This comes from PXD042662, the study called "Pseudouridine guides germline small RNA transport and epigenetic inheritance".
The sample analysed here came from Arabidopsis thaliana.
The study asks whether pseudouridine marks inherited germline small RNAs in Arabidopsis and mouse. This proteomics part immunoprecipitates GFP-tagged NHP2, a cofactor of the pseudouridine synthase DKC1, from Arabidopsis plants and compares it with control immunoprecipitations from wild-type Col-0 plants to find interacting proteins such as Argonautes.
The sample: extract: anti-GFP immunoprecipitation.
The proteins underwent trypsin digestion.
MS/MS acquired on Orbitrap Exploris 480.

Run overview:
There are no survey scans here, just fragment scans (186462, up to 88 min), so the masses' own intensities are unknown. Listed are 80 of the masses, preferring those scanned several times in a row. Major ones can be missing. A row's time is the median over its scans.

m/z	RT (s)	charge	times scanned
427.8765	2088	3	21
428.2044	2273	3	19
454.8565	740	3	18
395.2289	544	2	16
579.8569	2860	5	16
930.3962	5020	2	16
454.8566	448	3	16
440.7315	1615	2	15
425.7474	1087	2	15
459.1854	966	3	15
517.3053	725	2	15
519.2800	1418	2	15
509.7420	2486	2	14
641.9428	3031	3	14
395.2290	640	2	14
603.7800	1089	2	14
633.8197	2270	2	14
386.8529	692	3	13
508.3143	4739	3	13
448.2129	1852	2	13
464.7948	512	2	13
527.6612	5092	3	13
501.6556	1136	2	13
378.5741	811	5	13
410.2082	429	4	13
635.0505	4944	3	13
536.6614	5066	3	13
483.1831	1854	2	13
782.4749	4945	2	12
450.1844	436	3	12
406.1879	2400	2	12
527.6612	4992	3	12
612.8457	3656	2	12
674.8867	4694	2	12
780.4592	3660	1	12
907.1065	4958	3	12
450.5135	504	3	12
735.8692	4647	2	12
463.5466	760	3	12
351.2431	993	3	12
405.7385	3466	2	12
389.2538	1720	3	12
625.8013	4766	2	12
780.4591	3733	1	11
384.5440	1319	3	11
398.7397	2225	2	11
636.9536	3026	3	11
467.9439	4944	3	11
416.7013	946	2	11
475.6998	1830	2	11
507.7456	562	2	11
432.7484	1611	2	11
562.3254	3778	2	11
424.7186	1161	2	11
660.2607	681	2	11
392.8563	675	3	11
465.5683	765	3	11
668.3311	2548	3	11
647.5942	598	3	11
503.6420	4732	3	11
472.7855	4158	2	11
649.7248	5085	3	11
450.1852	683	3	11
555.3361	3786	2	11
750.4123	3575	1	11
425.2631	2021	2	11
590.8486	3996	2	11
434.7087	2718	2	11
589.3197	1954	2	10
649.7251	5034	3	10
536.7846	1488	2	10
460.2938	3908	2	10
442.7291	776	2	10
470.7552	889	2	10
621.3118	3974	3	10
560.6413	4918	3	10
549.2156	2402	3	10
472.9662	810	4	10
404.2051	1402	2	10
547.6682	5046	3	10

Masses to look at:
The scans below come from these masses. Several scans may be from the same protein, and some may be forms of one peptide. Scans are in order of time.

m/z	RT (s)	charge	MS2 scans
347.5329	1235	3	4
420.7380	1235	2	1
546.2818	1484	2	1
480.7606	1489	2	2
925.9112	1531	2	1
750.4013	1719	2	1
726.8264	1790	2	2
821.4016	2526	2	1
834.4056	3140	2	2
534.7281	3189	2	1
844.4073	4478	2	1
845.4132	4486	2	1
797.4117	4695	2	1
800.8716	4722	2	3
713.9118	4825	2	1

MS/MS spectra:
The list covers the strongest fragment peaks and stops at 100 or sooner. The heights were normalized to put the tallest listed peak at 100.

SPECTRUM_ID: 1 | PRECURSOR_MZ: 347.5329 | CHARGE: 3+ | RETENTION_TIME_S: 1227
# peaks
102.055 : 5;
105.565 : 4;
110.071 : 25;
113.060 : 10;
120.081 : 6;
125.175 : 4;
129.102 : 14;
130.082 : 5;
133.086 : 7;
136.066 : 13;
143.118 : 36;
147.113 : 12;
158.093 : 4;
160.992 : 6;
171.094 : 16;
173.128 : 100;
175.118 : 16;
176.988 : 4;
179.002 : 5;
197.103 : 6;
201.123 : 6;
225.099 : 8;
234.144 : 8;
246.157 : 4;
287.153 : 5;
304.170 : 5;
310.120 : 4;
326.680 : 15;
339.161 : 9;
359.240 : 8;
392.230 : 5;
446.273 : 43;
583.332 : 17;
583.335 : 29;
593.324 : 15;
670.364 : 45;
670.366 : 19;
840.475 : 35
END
Proposed sequence: SLGLSHSLAR [99%]
Protein: Probable nucleolar protein 5-2 (NOP5-2, Q9MAB3) (or a close relative)
Assignments: 173.13: a2; 670.36: y6; 446.27: y4; 840.48: y8; 110.07: immonium H; 583.33: y5; 175.12: y1; 326.68: y6-H2O(2+); 225.10: internal-SH; 359.24: y3; 201.12: b2; 197.10: internal-SH-CO; 392.23: y7(2+); 246.16: y2; 158.09: y1-NH3

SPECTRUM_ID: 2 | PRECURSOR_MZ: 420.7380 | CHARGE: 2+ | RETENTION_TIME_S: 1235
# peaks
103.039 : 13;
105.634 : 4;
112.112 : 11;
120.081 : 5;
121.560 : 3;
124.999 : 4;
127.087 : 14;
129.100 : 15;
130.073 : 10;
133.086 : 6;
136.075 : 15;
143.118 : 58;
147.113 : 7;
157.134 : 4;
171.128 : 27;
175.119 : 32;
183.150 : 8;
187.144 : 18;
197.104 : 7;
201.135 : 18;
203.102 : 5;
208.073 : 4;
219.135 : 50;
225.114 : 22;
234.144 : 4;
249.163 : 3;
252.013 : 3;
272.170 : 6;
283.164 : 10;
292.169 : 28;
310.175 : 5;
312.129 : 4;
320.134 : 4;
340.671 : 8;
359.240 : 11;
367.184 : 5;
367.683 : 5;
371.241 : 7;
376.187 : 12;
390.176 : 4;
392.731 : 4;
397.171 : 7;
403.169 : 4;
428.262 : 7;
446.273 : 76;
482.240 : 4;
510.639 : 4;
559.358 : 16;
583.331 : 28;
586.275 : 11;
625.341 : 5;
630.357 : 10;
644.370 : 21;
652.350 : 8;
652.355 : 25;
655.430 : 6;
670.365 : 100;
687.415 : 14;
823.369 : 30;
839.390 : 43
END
Relative to scan 1, this peptide measures about 200.12 Da lighter. The peaks in common include that scan's y1, y3, y4, y5 and y6. Shifted by that mass, divided by the ion's charge: scan 1's y7(2+) to 292.17 (y5(2+) here).
Proposed sequence: GLSHSLAR [98%]
Protein: Probable nucleolar protein 5-2 (NOP5-2, Q9MAB3) (or a close relative)
Assignments: 670.37: y6; 446.27: y4; 143.12: a2; 175.12: y1; 292.17: y5(2+); 583.33: y5; 652.36: y6-H2O; 359.24: y3; 283.16: y5-H2O(2+); 428.26: y4-H2O; 482.24: b5; 312.13: internal-SHS

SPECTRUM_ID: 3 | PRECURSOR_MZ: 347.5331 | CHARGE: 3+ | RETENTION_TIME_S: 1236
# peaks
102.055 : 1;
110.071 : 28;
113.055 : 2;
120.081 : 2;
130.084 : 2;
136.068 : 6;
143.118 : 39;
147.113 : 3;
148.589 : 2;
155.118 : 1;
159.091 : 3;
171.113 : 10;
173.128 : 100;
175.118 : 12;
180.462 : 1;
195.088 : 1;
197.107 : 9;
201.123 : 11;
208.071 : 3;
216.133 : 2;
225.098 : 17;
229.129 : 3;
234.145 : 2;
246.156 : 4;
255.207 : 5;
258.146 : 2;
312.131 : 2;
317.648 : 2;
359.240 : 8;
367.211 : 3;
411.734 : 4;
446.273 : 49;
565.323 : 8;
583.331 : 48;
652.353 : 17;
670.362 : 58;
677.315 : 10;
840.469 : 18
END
The same precursor as scan 1 and at about the same time. Shared peaks include that scan's b2, y1, y2, y3, y4, y5, y6 and y8.
Proposed sequence: SLGLSHSLAR [99%]
Protein: Probable nucleolar protein 5-2 (NOP5-2, Q9MAB3) (or a close relative)
Assignments: 173.13: a2; 670.36: y6; 446.27: y4; 583.33: y5; 143.12: internal-LG-CO; 110.07: immonium H; 840.47: y8; 652.35: y6-H2O; 225.10: internal-SH; 175.12: y1; 201.12: b2; 171.11: internal-LG; 359.24: y3; 565.32: y5-H2O; 411.73: y8-H2O(2+); 246.16: y2; 229.13: y2-NH3; 312.13: internal-SHS; 258.15: b3

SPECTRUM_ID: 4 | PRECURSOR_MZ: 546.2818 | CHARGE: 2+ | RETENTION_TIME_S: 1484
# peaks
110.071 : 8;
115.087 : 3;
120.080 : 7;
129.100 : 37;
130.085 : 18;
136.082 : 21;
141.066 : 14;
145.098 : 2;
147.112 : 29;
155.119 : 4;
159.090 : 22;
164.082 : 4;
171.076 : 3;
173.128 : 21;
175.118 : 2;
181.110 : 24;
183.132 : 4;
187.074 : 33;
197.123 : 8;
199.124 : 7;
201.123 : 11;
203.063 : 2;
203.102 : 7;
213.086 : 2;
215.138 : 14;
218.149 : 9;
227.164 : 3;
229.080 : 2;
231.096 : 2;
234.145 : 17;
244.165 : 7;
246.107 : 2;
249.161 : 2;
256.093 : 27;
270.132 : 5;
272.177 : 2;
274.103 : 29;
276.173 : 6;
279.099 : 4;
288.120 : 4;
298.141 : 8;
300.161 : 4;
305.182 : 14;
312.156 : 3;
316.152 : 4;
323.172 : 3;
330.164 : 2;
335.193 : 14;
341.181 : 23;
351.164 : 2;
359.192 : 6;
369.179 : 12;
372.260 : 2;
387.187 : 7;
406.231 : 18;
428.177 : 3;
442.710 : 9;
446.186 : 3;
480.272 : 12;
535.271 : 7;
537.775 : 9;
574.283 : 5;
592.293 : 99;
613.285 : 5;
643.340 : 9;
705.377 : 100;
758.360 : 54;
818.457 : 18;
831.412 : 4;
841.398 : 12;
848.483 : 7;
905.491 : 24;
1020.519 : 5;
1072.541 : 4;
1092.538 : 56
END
Proposed sequence: ADSLLGETSAK [99%]
Protein: Probable nucleolar protein 5-2 (NOP5-2, Q9MAB3)
Assignments: 705.38: y7; 592.29: y6; 187.07: b2; 147.11: y1; 274.10: b3; 256.09: b3-H2O; 905.49: y9; 130.09: y1-NH3; 818.46: y8; 406.23: y4; 305.18: y3; 369.18: b4-H2O; 201.12: y2-NH3; 218.15: y2; 298.14: internal-DSL-H2O; 387.19: b4; 535.27: y5; 203.10: internal-ET-CO; 359.19: a4; 1020.52: y10; 574.28: y6-H2O; 316.15: internal-DSL; 288.12: internal-GET; 246.11: a3; 231.10: internal-ET; 213.09: internal-ET-H2O

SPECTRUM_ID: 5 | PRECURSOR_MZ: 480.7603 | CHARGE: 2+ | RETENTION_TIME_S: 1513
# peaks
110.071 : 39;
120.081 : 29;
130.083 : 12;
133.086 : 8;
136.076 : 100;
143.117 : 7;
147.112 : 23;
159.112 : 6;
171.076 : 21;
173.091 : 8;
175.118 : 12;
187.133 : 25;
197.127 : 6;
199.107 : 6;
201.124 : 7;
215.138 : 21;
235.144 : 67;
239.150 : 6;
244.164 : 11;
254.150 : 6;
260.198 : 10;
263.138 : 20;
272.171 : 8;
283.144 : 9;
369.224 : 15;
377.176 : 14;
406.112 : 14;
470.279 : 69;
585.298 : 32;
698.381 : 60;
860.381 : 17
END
Proposed sequence: YVIDTPPR [99%]
Protein: DEK domain-containing chromatin-associated protein 1 (DEK1, Q9SMM8)
Assignments: 136.08: immonium Y; 235.14: a2; 698.38: y6; 585.30: y5; 263.14: b2; 369.22: y3; 175.12: y1; 272.17: y2; 199.11: internal-TP

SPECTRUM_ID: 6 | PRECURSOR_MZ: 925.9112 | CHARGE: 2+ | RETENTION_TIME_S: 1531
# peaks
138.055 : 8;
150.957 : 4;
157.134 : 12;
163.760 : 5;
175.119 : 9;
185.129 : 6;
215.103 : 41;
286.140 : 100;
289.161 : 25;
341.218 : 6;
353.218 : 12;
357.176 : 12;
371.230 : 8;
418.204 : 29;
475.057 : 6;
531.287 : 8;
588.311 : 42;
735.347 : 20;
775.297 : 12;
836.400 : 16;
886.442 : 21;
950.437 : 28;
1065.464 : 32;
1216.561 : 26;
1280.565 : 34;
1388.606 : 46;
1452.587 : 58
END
Proposed sequence: VDALGDSQDNTM(ox)GLENR [99%]
Protein: Probable nucleolar protein 5-2 (NOP5-2, Q9MAB3)
Assignments: 286.14: b3; 1388.61: y13-CH4SO; 588.31: y5; 215.10: b2; 1280.57: y11; 1065.46: y9; 418.20: y3; 950.44: y8; 1216.56: y11-CH4SO; 289.16: y2; 886.44: y8-CH4SO; 735.35: y6; 836.40: y7; 157.13: internal-AL-CO; 357.18: internal-LEN; 175.12: y1; 531.29: y4; 185.13: internal-AL

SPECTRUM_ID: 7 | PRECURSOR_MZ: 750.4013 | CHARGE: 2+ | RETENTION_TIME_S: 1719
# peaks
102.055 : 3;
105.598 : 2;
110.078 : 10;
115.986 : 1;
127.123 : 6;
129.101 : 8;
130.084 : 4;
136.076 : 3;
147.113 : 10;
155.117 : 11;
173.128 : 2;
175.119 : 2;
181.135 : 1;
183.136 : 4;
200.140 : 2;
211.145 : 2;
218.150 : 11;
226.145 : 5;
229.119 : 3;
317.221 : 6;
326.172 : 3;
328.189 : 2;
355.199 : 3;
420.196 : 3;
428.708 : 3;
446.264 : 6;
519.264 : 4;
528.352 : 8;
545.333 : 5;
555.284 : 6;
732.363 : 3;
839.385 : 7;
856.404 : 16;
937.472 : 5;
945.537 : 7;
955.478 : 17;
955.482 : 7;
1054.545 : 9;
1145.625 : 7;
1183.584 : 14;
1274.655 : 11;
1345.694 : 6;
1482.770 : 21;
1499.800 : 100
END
Proposed sequence: (+26)-KAEAETEAVVEVAK [90%]
Protein: Probable nucleolar protein 5-2 (NOP5-2, Q9MAB3)
Assignments: 1499.80: prec; 955.48: b9; 856.40: b8; 1183.58: b11; 155.12: b1; 1274.66: y12; 218.15: y2; 147.11: y1; 1054.55: b10; 1145.63: y11; 839.39: b8-NH3; 945.54: y9; 446.26: y4; 127.12: a1; 555.28: b5; 317.22: y3; 1345.69: y13; 545.33: y5; 937.47: b9-H2O; 130.08: y1-NH3; 519.26: b10-NH3(2+); 428.71: b8(2+); 229.12: internal-VE; 355.20: b3; 102.06: immonium E; 420.20: b8-NH3(2+); 200.14: y2-H2O; 328.19: internal-VVE

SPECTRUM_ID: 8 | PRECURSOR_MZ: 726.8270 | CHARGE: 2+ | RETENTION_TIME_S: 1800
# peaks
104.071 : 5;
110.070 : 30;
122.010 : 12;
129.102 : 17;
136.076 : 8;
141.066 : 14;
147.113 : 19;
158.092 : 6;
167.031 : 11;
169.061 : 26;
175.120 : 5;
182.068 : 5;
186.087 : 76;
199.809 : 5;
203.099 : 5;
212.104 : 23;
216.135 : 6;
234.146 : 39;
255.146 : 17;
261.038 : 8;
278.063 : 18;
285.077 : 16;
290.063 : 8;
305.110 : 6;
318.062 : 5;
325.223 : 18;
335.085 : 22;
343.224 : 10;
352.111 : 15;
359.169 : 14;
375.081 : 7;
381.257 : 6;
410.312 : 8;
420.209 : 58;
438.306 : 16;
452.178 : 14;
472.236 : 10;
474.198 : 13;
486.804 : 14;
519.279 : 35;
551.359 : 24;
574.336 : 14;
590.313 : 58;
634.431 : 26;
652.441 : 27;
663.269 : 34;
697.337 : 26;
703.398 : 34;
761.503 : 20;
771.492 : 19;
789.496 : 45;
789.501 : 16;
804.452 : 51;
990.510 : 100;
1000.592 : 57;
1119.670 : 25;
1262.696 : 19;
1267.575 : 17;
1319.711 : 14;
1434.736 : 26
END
Proposed sequence: ANC(mmts)QGETLAVADSK [99%]
Protein: Probable nucleolar protein 5-2 (NOP5-2, Q9MAB3)
Assignments: 990.51: y10; 186.09: b2; 590.31: y6; 420.21: y4; 804.45: y8; 234.15: y2; 519.28: y5; 703.40: y7; 169.06: b2-NH3; 335.09: b3; 147.11: y1; 278.06: internal-C(mmts)Q; 129.10: y1-H2O; 1267.58: y12; 158.09: a2; 216.14: y2-H2O; 318.06: b3-NH3

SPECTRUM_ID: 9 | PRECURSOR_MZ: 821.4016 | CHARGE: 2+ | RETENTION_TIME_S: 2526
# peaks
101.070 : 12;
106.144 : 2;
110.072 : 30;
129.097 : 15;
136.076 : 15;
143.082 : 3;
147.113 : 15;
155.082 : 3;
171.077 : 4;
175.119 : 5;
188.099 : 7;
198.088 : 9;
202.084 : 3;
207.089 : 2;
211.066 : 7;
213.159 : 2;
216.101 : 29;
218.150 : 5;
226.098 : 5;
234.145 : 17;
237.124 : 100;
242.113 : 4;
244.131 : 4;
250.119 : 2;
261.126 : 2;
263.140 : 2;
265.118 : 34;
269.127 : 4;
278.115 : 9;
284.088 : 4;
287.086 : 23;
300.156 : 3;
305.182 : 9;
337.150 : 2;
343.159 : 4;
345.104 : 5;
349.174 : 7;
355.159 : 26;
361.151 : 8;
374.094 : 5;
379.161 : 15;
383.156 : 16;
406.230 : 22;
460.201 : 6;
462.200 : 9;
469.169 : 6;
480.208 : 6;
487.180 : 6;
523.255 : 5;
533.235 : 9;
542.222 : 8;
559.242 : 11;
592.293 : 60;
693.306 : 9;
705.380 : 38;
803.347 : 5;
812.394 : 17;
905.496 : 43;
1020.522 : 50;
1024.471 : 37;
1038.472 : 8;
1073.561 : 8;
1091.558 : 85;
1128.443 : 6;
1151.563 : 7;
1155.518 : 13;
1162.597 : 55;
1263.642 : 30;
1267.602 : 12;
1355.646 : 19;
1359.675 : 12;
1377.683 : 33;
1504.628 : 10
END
Compared with scan 4, this peptide measures about 550.24 Da heavier. Recurring here: that scan's y1, y2, y3, y4, y6, y7, y9 and y10.
Proposed sequence: TYNTAADSLLGETSAK [99%]
Protein: Probable nucleolar protein 5-2 (NOP5-2, Q9MAB3)
Assignments: 237.12: a2; 1091.56: y11; 592.29: y6; 1162.60: y12; 1020.52: y10; 905.50: y9; 705.38: y7; 265.12: b2; 1377.68: y14; 1263.64: y13; 406.23: y4; 812.39: prec-H2O(2+); 147.11: y1; 136.08: immonium Y; 379.16: b3; 1359.68: y14-H2O; 462.20: b4-H2O; 305.18: y3; 533.24: b5-H2O; 278.12: internal-YN; 361.15: b3-H2O; 480.21: b4; 218.15: y2; 244.13: internal-TAA; 300.16: internal-LGE; 143.08: internal-AA; 250.12: internal-YN-CO

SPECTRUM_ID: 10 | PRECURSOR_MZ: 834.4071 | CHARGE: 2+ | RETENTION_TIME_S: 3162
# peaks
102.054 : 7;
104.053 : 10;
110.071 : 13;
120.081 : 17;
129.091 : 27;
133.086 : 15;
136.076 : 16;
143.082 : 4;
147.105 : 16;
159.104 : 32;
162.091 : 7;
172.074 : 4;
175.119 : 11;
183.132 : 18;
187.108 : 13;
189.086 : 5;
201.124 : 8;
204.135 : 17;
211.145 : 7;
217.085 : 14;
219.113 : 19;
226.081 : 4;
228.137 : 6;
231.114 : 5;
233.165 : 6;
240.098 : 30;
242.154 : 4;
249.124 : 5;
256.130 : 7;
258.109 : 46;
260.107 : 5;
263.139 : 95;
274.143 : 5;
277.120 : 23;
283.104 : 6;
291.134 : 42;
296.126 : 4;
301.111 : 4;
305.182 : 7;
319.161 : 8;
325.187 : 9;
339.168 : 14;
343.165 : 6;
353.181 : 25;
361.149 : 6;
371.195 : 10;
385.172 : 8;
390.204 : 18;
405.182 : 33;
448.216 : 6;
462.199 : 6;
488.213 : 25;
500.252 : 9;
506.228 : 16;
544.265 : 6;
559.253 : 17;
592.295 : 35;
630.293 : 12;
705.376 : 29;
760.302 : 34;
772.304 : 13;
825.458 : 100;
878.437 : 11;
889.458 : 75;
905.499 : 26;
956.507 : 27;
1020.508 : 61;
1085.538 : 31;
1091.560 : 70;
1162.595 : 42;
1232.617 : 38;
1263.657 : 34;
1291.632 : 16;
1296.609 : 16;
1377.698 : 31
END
Against scan 9, this peptide measures about 26.01 Da heavier. Shared peaks include scan 9's y6, y7, y9, y10, y11, y12, y13 and y14. Moved by the same mass: that scan's b2 to 291.13, b3 to 405.18, b4 to 506.23.
Proposed sequence: (+26)-TYNTAADSLLGETSAK [75%]; or something else [25%]
Protein: Probable nucleolar protein 5-2 (NOP5-2, Q9MAB3), if the peptide is right
Assignments: 263.14: a2; 1091.56: y11; 1020.51: y10; 258.11: internal-AAD; 291.13: b2; 1162.60: y12; 592.30: y6; 1263.66: y13; 405.18: b3; 1377.70: y14; 705.38: y7; 905.50: y9; 488.21: b4-H2O; 559.25: b5-H2O; 136.08: immonium Y; 506.23: b4; 630.29: b6-H2O; 201.12: y2-NH3; 305.18: y3

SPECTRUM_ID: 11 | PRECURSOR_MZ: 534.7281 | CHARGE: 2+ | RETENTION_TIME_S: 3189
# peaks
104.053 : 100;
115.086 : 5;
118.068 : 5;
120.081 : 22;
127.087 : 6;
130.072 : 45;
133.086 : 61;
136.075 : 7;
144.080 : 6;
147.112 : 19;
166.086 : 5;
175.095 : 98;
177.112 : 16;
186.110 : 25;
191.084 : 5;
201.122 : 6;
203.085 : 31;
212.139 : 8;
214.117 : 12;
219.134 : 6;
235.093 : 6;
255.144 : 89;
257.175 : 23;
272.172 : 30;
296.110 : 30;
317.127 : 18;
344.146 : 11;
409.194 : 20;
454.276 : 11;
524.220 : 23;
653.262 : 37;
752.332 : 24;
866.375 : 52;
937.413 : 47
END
Proposed sequence: MANVEDLC(mmts)K [99%]
Protein: Probable nucleolar protein 5-2 (NOP5-2, Q9MAB3)
Assignments: 104.05: immonium M; 866.38: y7; 937.41: y8; 653.26: y5; 203.09: b2; 296.11: y2; 752.33: y6; 524.22: y4; 409.19: y3; 147.11: y1; 317.13: b3; 214.12: internal-NV; 344.15: internal-VED

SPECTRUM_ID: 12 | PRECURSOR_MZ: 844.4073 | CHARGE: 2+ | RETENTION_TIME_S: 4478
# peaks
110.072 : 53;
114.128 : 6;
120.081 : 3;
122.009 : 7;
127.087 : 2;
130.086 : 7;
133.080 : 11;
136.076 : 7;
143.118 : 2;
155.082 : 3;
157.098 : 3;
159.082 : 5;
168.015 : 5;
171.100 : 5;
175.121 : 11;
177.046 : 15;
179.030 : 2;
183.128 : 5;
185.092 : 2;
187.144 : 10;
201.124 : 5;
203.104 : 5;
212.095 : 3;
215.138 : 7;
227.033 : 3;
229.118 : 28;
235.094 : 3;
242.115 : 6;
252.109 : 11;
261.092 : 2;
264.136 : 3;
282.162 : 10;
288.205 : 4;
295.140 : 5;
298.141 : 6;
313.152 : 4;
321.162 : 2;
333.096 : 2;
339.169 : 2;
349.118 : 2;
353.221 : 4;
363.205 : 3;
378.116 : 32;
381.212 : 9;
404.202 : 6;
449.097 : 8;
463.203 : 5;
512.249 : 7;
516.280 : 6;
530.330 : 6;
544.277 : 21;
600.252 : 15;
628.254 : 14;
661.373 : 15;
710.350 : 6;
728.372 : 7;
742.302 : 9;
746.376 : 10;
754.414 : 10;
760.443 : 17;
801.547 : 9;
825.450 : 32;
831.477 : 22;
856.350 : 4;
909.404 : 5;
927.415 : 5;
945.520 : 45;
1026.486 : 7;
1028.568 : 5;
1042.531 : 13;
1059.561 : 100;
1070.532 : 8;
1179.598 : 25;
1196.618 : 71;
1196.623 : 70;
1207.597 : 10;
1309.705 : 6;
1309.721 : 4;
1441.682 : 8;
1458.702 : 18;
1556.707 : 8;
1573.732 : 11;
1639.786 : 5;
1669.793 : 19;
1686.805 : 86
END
Proposed sequence: IDC(mmts)IHNNAVMELLR with an M+1 precursor [99%]
Protein: Probable nucleolar protein 5-2 (NOP5-2, Q9MAB3)
Assignments: 1059.56: y9; 1686.81: prec; 1196.62: y10; 110.07: immonium H; 945.52: y8; 378.12: b3; 229.12: b2; 1179.60: y10-NH3; 831.48: y7; 1458.70: y12; 760.44: y6; 661.37: y5; 628.25: b5; 1042.53: y9-NH3; 1573.73: y13; 252.11: internal-HN; 175.12: y1; 742.30: b6; 1556.71: y13-NH3; 1441.68: y12-NH3; 1309.71: y11; 530.33: y4; 201.12: a2; 856.35: b7; 288.21: y2; 261.09: internal-ME

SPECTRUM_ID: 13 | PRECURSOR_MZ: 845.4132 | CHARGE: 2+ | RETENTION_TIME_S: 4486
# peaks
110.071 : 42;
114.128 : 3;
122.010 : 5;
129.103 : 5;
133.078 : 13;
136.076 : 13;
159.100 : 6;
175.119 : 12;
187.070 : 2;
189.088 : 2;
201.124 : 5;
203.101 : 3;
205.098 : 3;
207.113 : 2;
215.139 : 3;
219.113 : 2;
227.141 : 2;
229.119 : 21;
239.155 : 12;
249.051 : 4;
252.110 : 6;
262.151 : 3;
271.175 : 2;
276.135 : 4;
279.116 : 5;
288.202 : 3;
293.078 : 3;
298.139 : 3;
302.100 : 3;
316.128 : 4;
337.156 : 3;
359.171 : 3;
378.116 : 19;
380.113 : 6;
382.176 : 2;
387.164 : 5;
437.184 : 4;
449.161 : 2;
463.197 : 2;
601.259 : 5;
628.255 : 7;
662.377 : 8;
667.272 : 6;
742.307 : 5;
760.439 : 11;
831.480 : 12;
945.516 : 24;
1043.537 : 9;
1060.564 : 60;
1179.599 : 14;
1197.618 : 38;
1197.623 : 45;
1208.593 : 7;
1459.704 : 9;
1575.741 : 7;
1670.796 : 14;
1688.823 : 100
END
Proposed sequence: IDC(mmts)IHN(deam)NAVMELLR with an M+2 precursor [70%]; or IDC(mmts)IHNN(deam)AVMELLR with an M+2 precursor [15%]; or something else [15%]
Protein: Probable nucleolar protein 5-2 (NOP5-2, Q9MAB3)
Assignments (first sequence): 1060.56: y9; 110.07: immonium H; 1197.62: y10; 945.52: y8; 229.12: b2; 378.12: b3; 1179.60: y10-H2O; 831.48: y7; 175.12: y1; 760.44: y6; 1459.70: y12; 1043.54: y9-NH3; 628.26: b5; 201.12: a2; 288.20: y2; 271.18: y2-NH3

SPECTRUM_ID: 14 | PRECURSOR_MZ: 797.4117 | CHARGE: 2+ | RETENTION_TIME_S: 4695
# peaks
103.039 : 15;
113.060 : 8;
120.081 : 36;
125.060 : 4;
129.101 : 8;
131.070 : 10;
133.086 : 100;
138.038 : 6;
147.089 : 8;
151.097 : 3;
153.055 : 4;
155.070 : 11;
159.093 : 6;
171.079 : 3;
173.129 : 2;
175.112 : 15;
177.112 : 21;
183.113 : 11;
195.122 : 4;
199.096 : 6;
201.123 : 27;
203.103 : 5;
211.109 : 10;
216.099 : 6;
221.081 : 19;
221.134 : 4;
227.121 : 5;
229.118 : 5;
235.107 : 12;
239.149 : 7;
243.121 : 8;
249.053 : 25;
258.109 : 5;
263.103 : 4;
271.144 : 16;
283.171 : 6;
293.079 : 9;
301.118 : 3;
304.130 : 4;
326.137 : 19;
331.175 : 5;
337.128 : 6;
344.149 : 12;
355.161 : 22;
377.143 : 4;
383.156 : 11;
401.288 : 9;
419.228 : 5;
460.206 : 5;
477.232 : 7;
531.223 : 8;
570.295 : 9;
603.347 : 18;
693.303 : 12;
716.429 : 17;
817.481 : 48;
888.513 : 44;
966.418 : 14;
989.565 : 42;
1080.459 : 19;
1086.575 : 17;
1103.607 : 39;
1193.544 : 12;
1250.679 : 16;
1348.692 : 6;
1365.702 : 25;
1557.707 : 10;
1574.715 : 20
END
Proposed sequence: EVDFNTATLSDILR [99%]
Protein: DEK domain-containing chromatin-associated protein 1 (DEK1, Q9SMM8)
Assignments: 817.48: y7; 888.51: y8; 989.57: y9; 1103.61: y10; 120.08: immonium F; 201.12: a2; 1365.70: y12; 326.14: b3-H2O; 603.35: y5; 1086.58: y10-NH3; 716.43: y6; 1250.68: y11; 344.15: b3; 1193.54: b11; 235.11: internal-DF-CO; 211.11: b2-H2O; 401.29: y3; 1348.69: y12-NH3; 216.10: internal-NT; 229.12: b2; 263.10: internal-DF; 377.14: internal-DFN

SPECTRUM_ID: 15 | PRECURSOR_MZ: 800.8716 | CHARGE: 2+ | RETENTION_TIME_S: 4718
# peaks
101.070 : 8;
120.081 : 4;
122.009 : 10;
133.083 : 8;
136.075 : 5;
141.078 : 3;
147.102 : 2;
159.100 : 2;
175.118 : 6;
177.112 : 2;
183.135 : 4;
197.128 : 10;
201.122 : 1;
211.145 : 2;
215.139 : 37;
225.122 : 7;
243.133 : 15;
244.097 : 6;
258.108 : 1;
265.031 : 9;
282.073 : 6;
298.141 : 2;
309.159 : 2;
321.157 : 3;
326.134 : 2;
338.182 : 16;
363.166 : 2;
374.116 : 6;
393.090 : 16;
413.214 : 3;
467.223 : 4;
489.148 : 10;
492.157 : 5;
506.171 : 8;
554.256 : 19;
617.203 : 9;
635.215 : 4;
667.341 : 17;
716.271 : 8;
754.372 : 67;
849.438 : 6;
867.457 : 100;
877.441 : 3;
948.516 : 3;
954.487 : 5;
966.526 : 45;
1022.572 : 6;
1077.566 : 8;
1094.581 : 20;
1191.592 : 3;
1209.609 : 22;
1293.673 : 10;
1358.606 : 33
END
Proposed sequence: ELC(mmts)DQVLSLSEYR [99%]
Protein: Probable nucleolar protein 5-2 (NOP5-2, Q9MAB3)
Assignments: 867.46: y7; 754.37: y6; 966.53: y8; 215.14: a2; 1358.61: y11; 1209.61: y10; 1094.58: y9; 554.26: y4; 667.34: y5; 393.09: internal-C(mmts)DQ; 338.18: y2; 243.13: b2; 489.15: b4-H2O; 617.20: b5-H2O; 265.03: internal-C(mmts)D; 506.17: internal-LC(mmts)DQ; 716.27: b6-H2O; 101.07: immonium Q; 225.12: b2-H2O; 175.12: y1; 849.44: y7-H2O; 374.12: b3-H2O; 136.08: immonium Y; 492.16: internal-C(mmts)DQV; 635.22: b5; 467.22: y3; 1191.59: y10-H2O; 321.16: y2-NH3; 948.52: y8-H2O; 201.12: internal-LS

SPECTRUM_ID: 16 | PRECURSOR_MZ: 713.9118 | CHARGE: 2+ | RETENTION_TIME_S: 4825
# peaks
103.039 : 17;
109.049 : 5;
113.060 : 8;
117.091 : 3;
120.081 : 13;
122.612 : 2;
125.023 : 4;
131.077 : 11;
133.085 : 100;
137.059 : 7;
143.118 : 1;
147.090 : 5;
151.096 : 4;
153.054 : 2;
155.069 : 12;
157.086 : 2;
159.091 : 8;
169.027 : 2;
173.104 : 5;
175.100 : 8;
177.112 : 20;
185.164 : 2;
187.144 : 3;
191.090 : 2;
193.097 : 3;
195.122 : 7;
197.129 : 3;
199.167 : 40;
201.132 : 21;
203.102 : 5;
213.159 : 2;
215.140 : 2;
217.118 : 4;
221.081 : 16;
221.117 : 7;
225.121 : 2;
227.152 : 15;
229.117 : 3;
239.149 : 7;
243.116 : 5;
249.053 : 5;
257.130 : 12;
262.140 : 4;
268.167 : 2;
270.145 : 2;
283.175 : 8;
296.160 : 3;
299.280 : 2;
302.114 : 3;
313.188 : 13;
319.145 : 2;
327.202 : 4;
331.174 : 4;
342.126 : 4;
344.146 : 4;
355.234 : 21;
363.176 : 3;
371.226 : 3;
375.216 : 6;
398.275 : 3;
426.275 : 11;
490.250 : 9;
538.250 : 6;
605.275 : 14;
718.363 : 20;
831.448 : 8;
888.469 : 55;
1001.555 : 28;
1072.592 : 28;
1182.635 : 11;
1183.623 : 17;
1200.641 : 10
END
Proposed sequence: IIQAIGLLDDLDK [99%]
Protein: Probable nucleolar protein 5-2 (NOP5-2, Q9MAB3) (or a close relative)
Assignments: 888.47: y8; 1072.59: y10; 1001.56: y9; 355.23: b3; 718.36: y6; 1183.62: y11-NH3; 605.28: y5; 313.19: internal-IQA; 426.28: b4; 1182.64: y11-H2O; 1200.64: y11; 490.25: y4; 831.45: y7; 344.15: internal-LDD; 262.14: y2; 398.28: a4

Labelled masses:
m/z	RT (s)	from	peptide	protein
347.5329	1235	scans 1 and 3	SLGLSHSLAR	NOP5-2 (or a close relative)
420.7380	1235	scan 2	GLSHSLAR	NOP5-2 (or a close relative)
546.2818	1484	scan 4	ADSLLGETSAK	NOP5-2
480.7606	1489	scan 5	YVIDTPPR	DEK1
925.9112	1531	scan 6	VDALGDSQDNTM(ox)GLENR	NOP5-2
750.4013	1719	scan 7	(+26)-KAEAETEAVVEVAK	NOP5-2
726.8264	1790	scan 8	ANC(mmts)QGETLAVADSK	NOP5-2
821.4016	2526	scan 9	TYNTAADSLLGETSAK	NOP5-2
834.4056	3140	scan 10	(+26)-TYNTAADSLLGETSAK (uncertain)	NOP5-2, if the peptide is right
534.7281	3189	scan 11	MANVEDLC(mmts)K	NOP5-2
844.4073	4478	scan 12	IDC(mmts)IHNNAVMELLR with an M+1 precursor	NOP5-2
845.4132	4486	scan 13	IDC(mmts)IHN(deam)NAVMELLR with an M+2 precursor (uncertain)	NOP5-2
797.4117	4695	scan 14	EVDFNTATLSDILR	DEK1
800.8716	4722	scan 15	ELC(mmts)DQVLSLSEYR	NOP5-2
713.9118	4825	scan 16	IIQAIGLLDDLDK	NOP5-2 (or a close relative)

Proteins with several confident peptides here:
- Scans 1, 2, 3, 4, 6, 7, 8, 9, 11, 12, 13, 15 and 16: 11 peptides of Probable nucleolar protein 5-2 (NOP5-2, Q9MAB3). These scans cover residues 23-31, 79-92, 103-116, 138-147, 161-173, 255-267, 371-387, 435-450 and 484-497 of its 533 residues. 3 of the peptides could also come from a close relative. Scan 10 may belong here too.
- Scans 5 and 14: 2 peptides of DEK domain-containing chromatin-associated protein 1 (DEK1, Q9SMM8). These scans cover residues 71-78 and 400-413 of its 462 residues.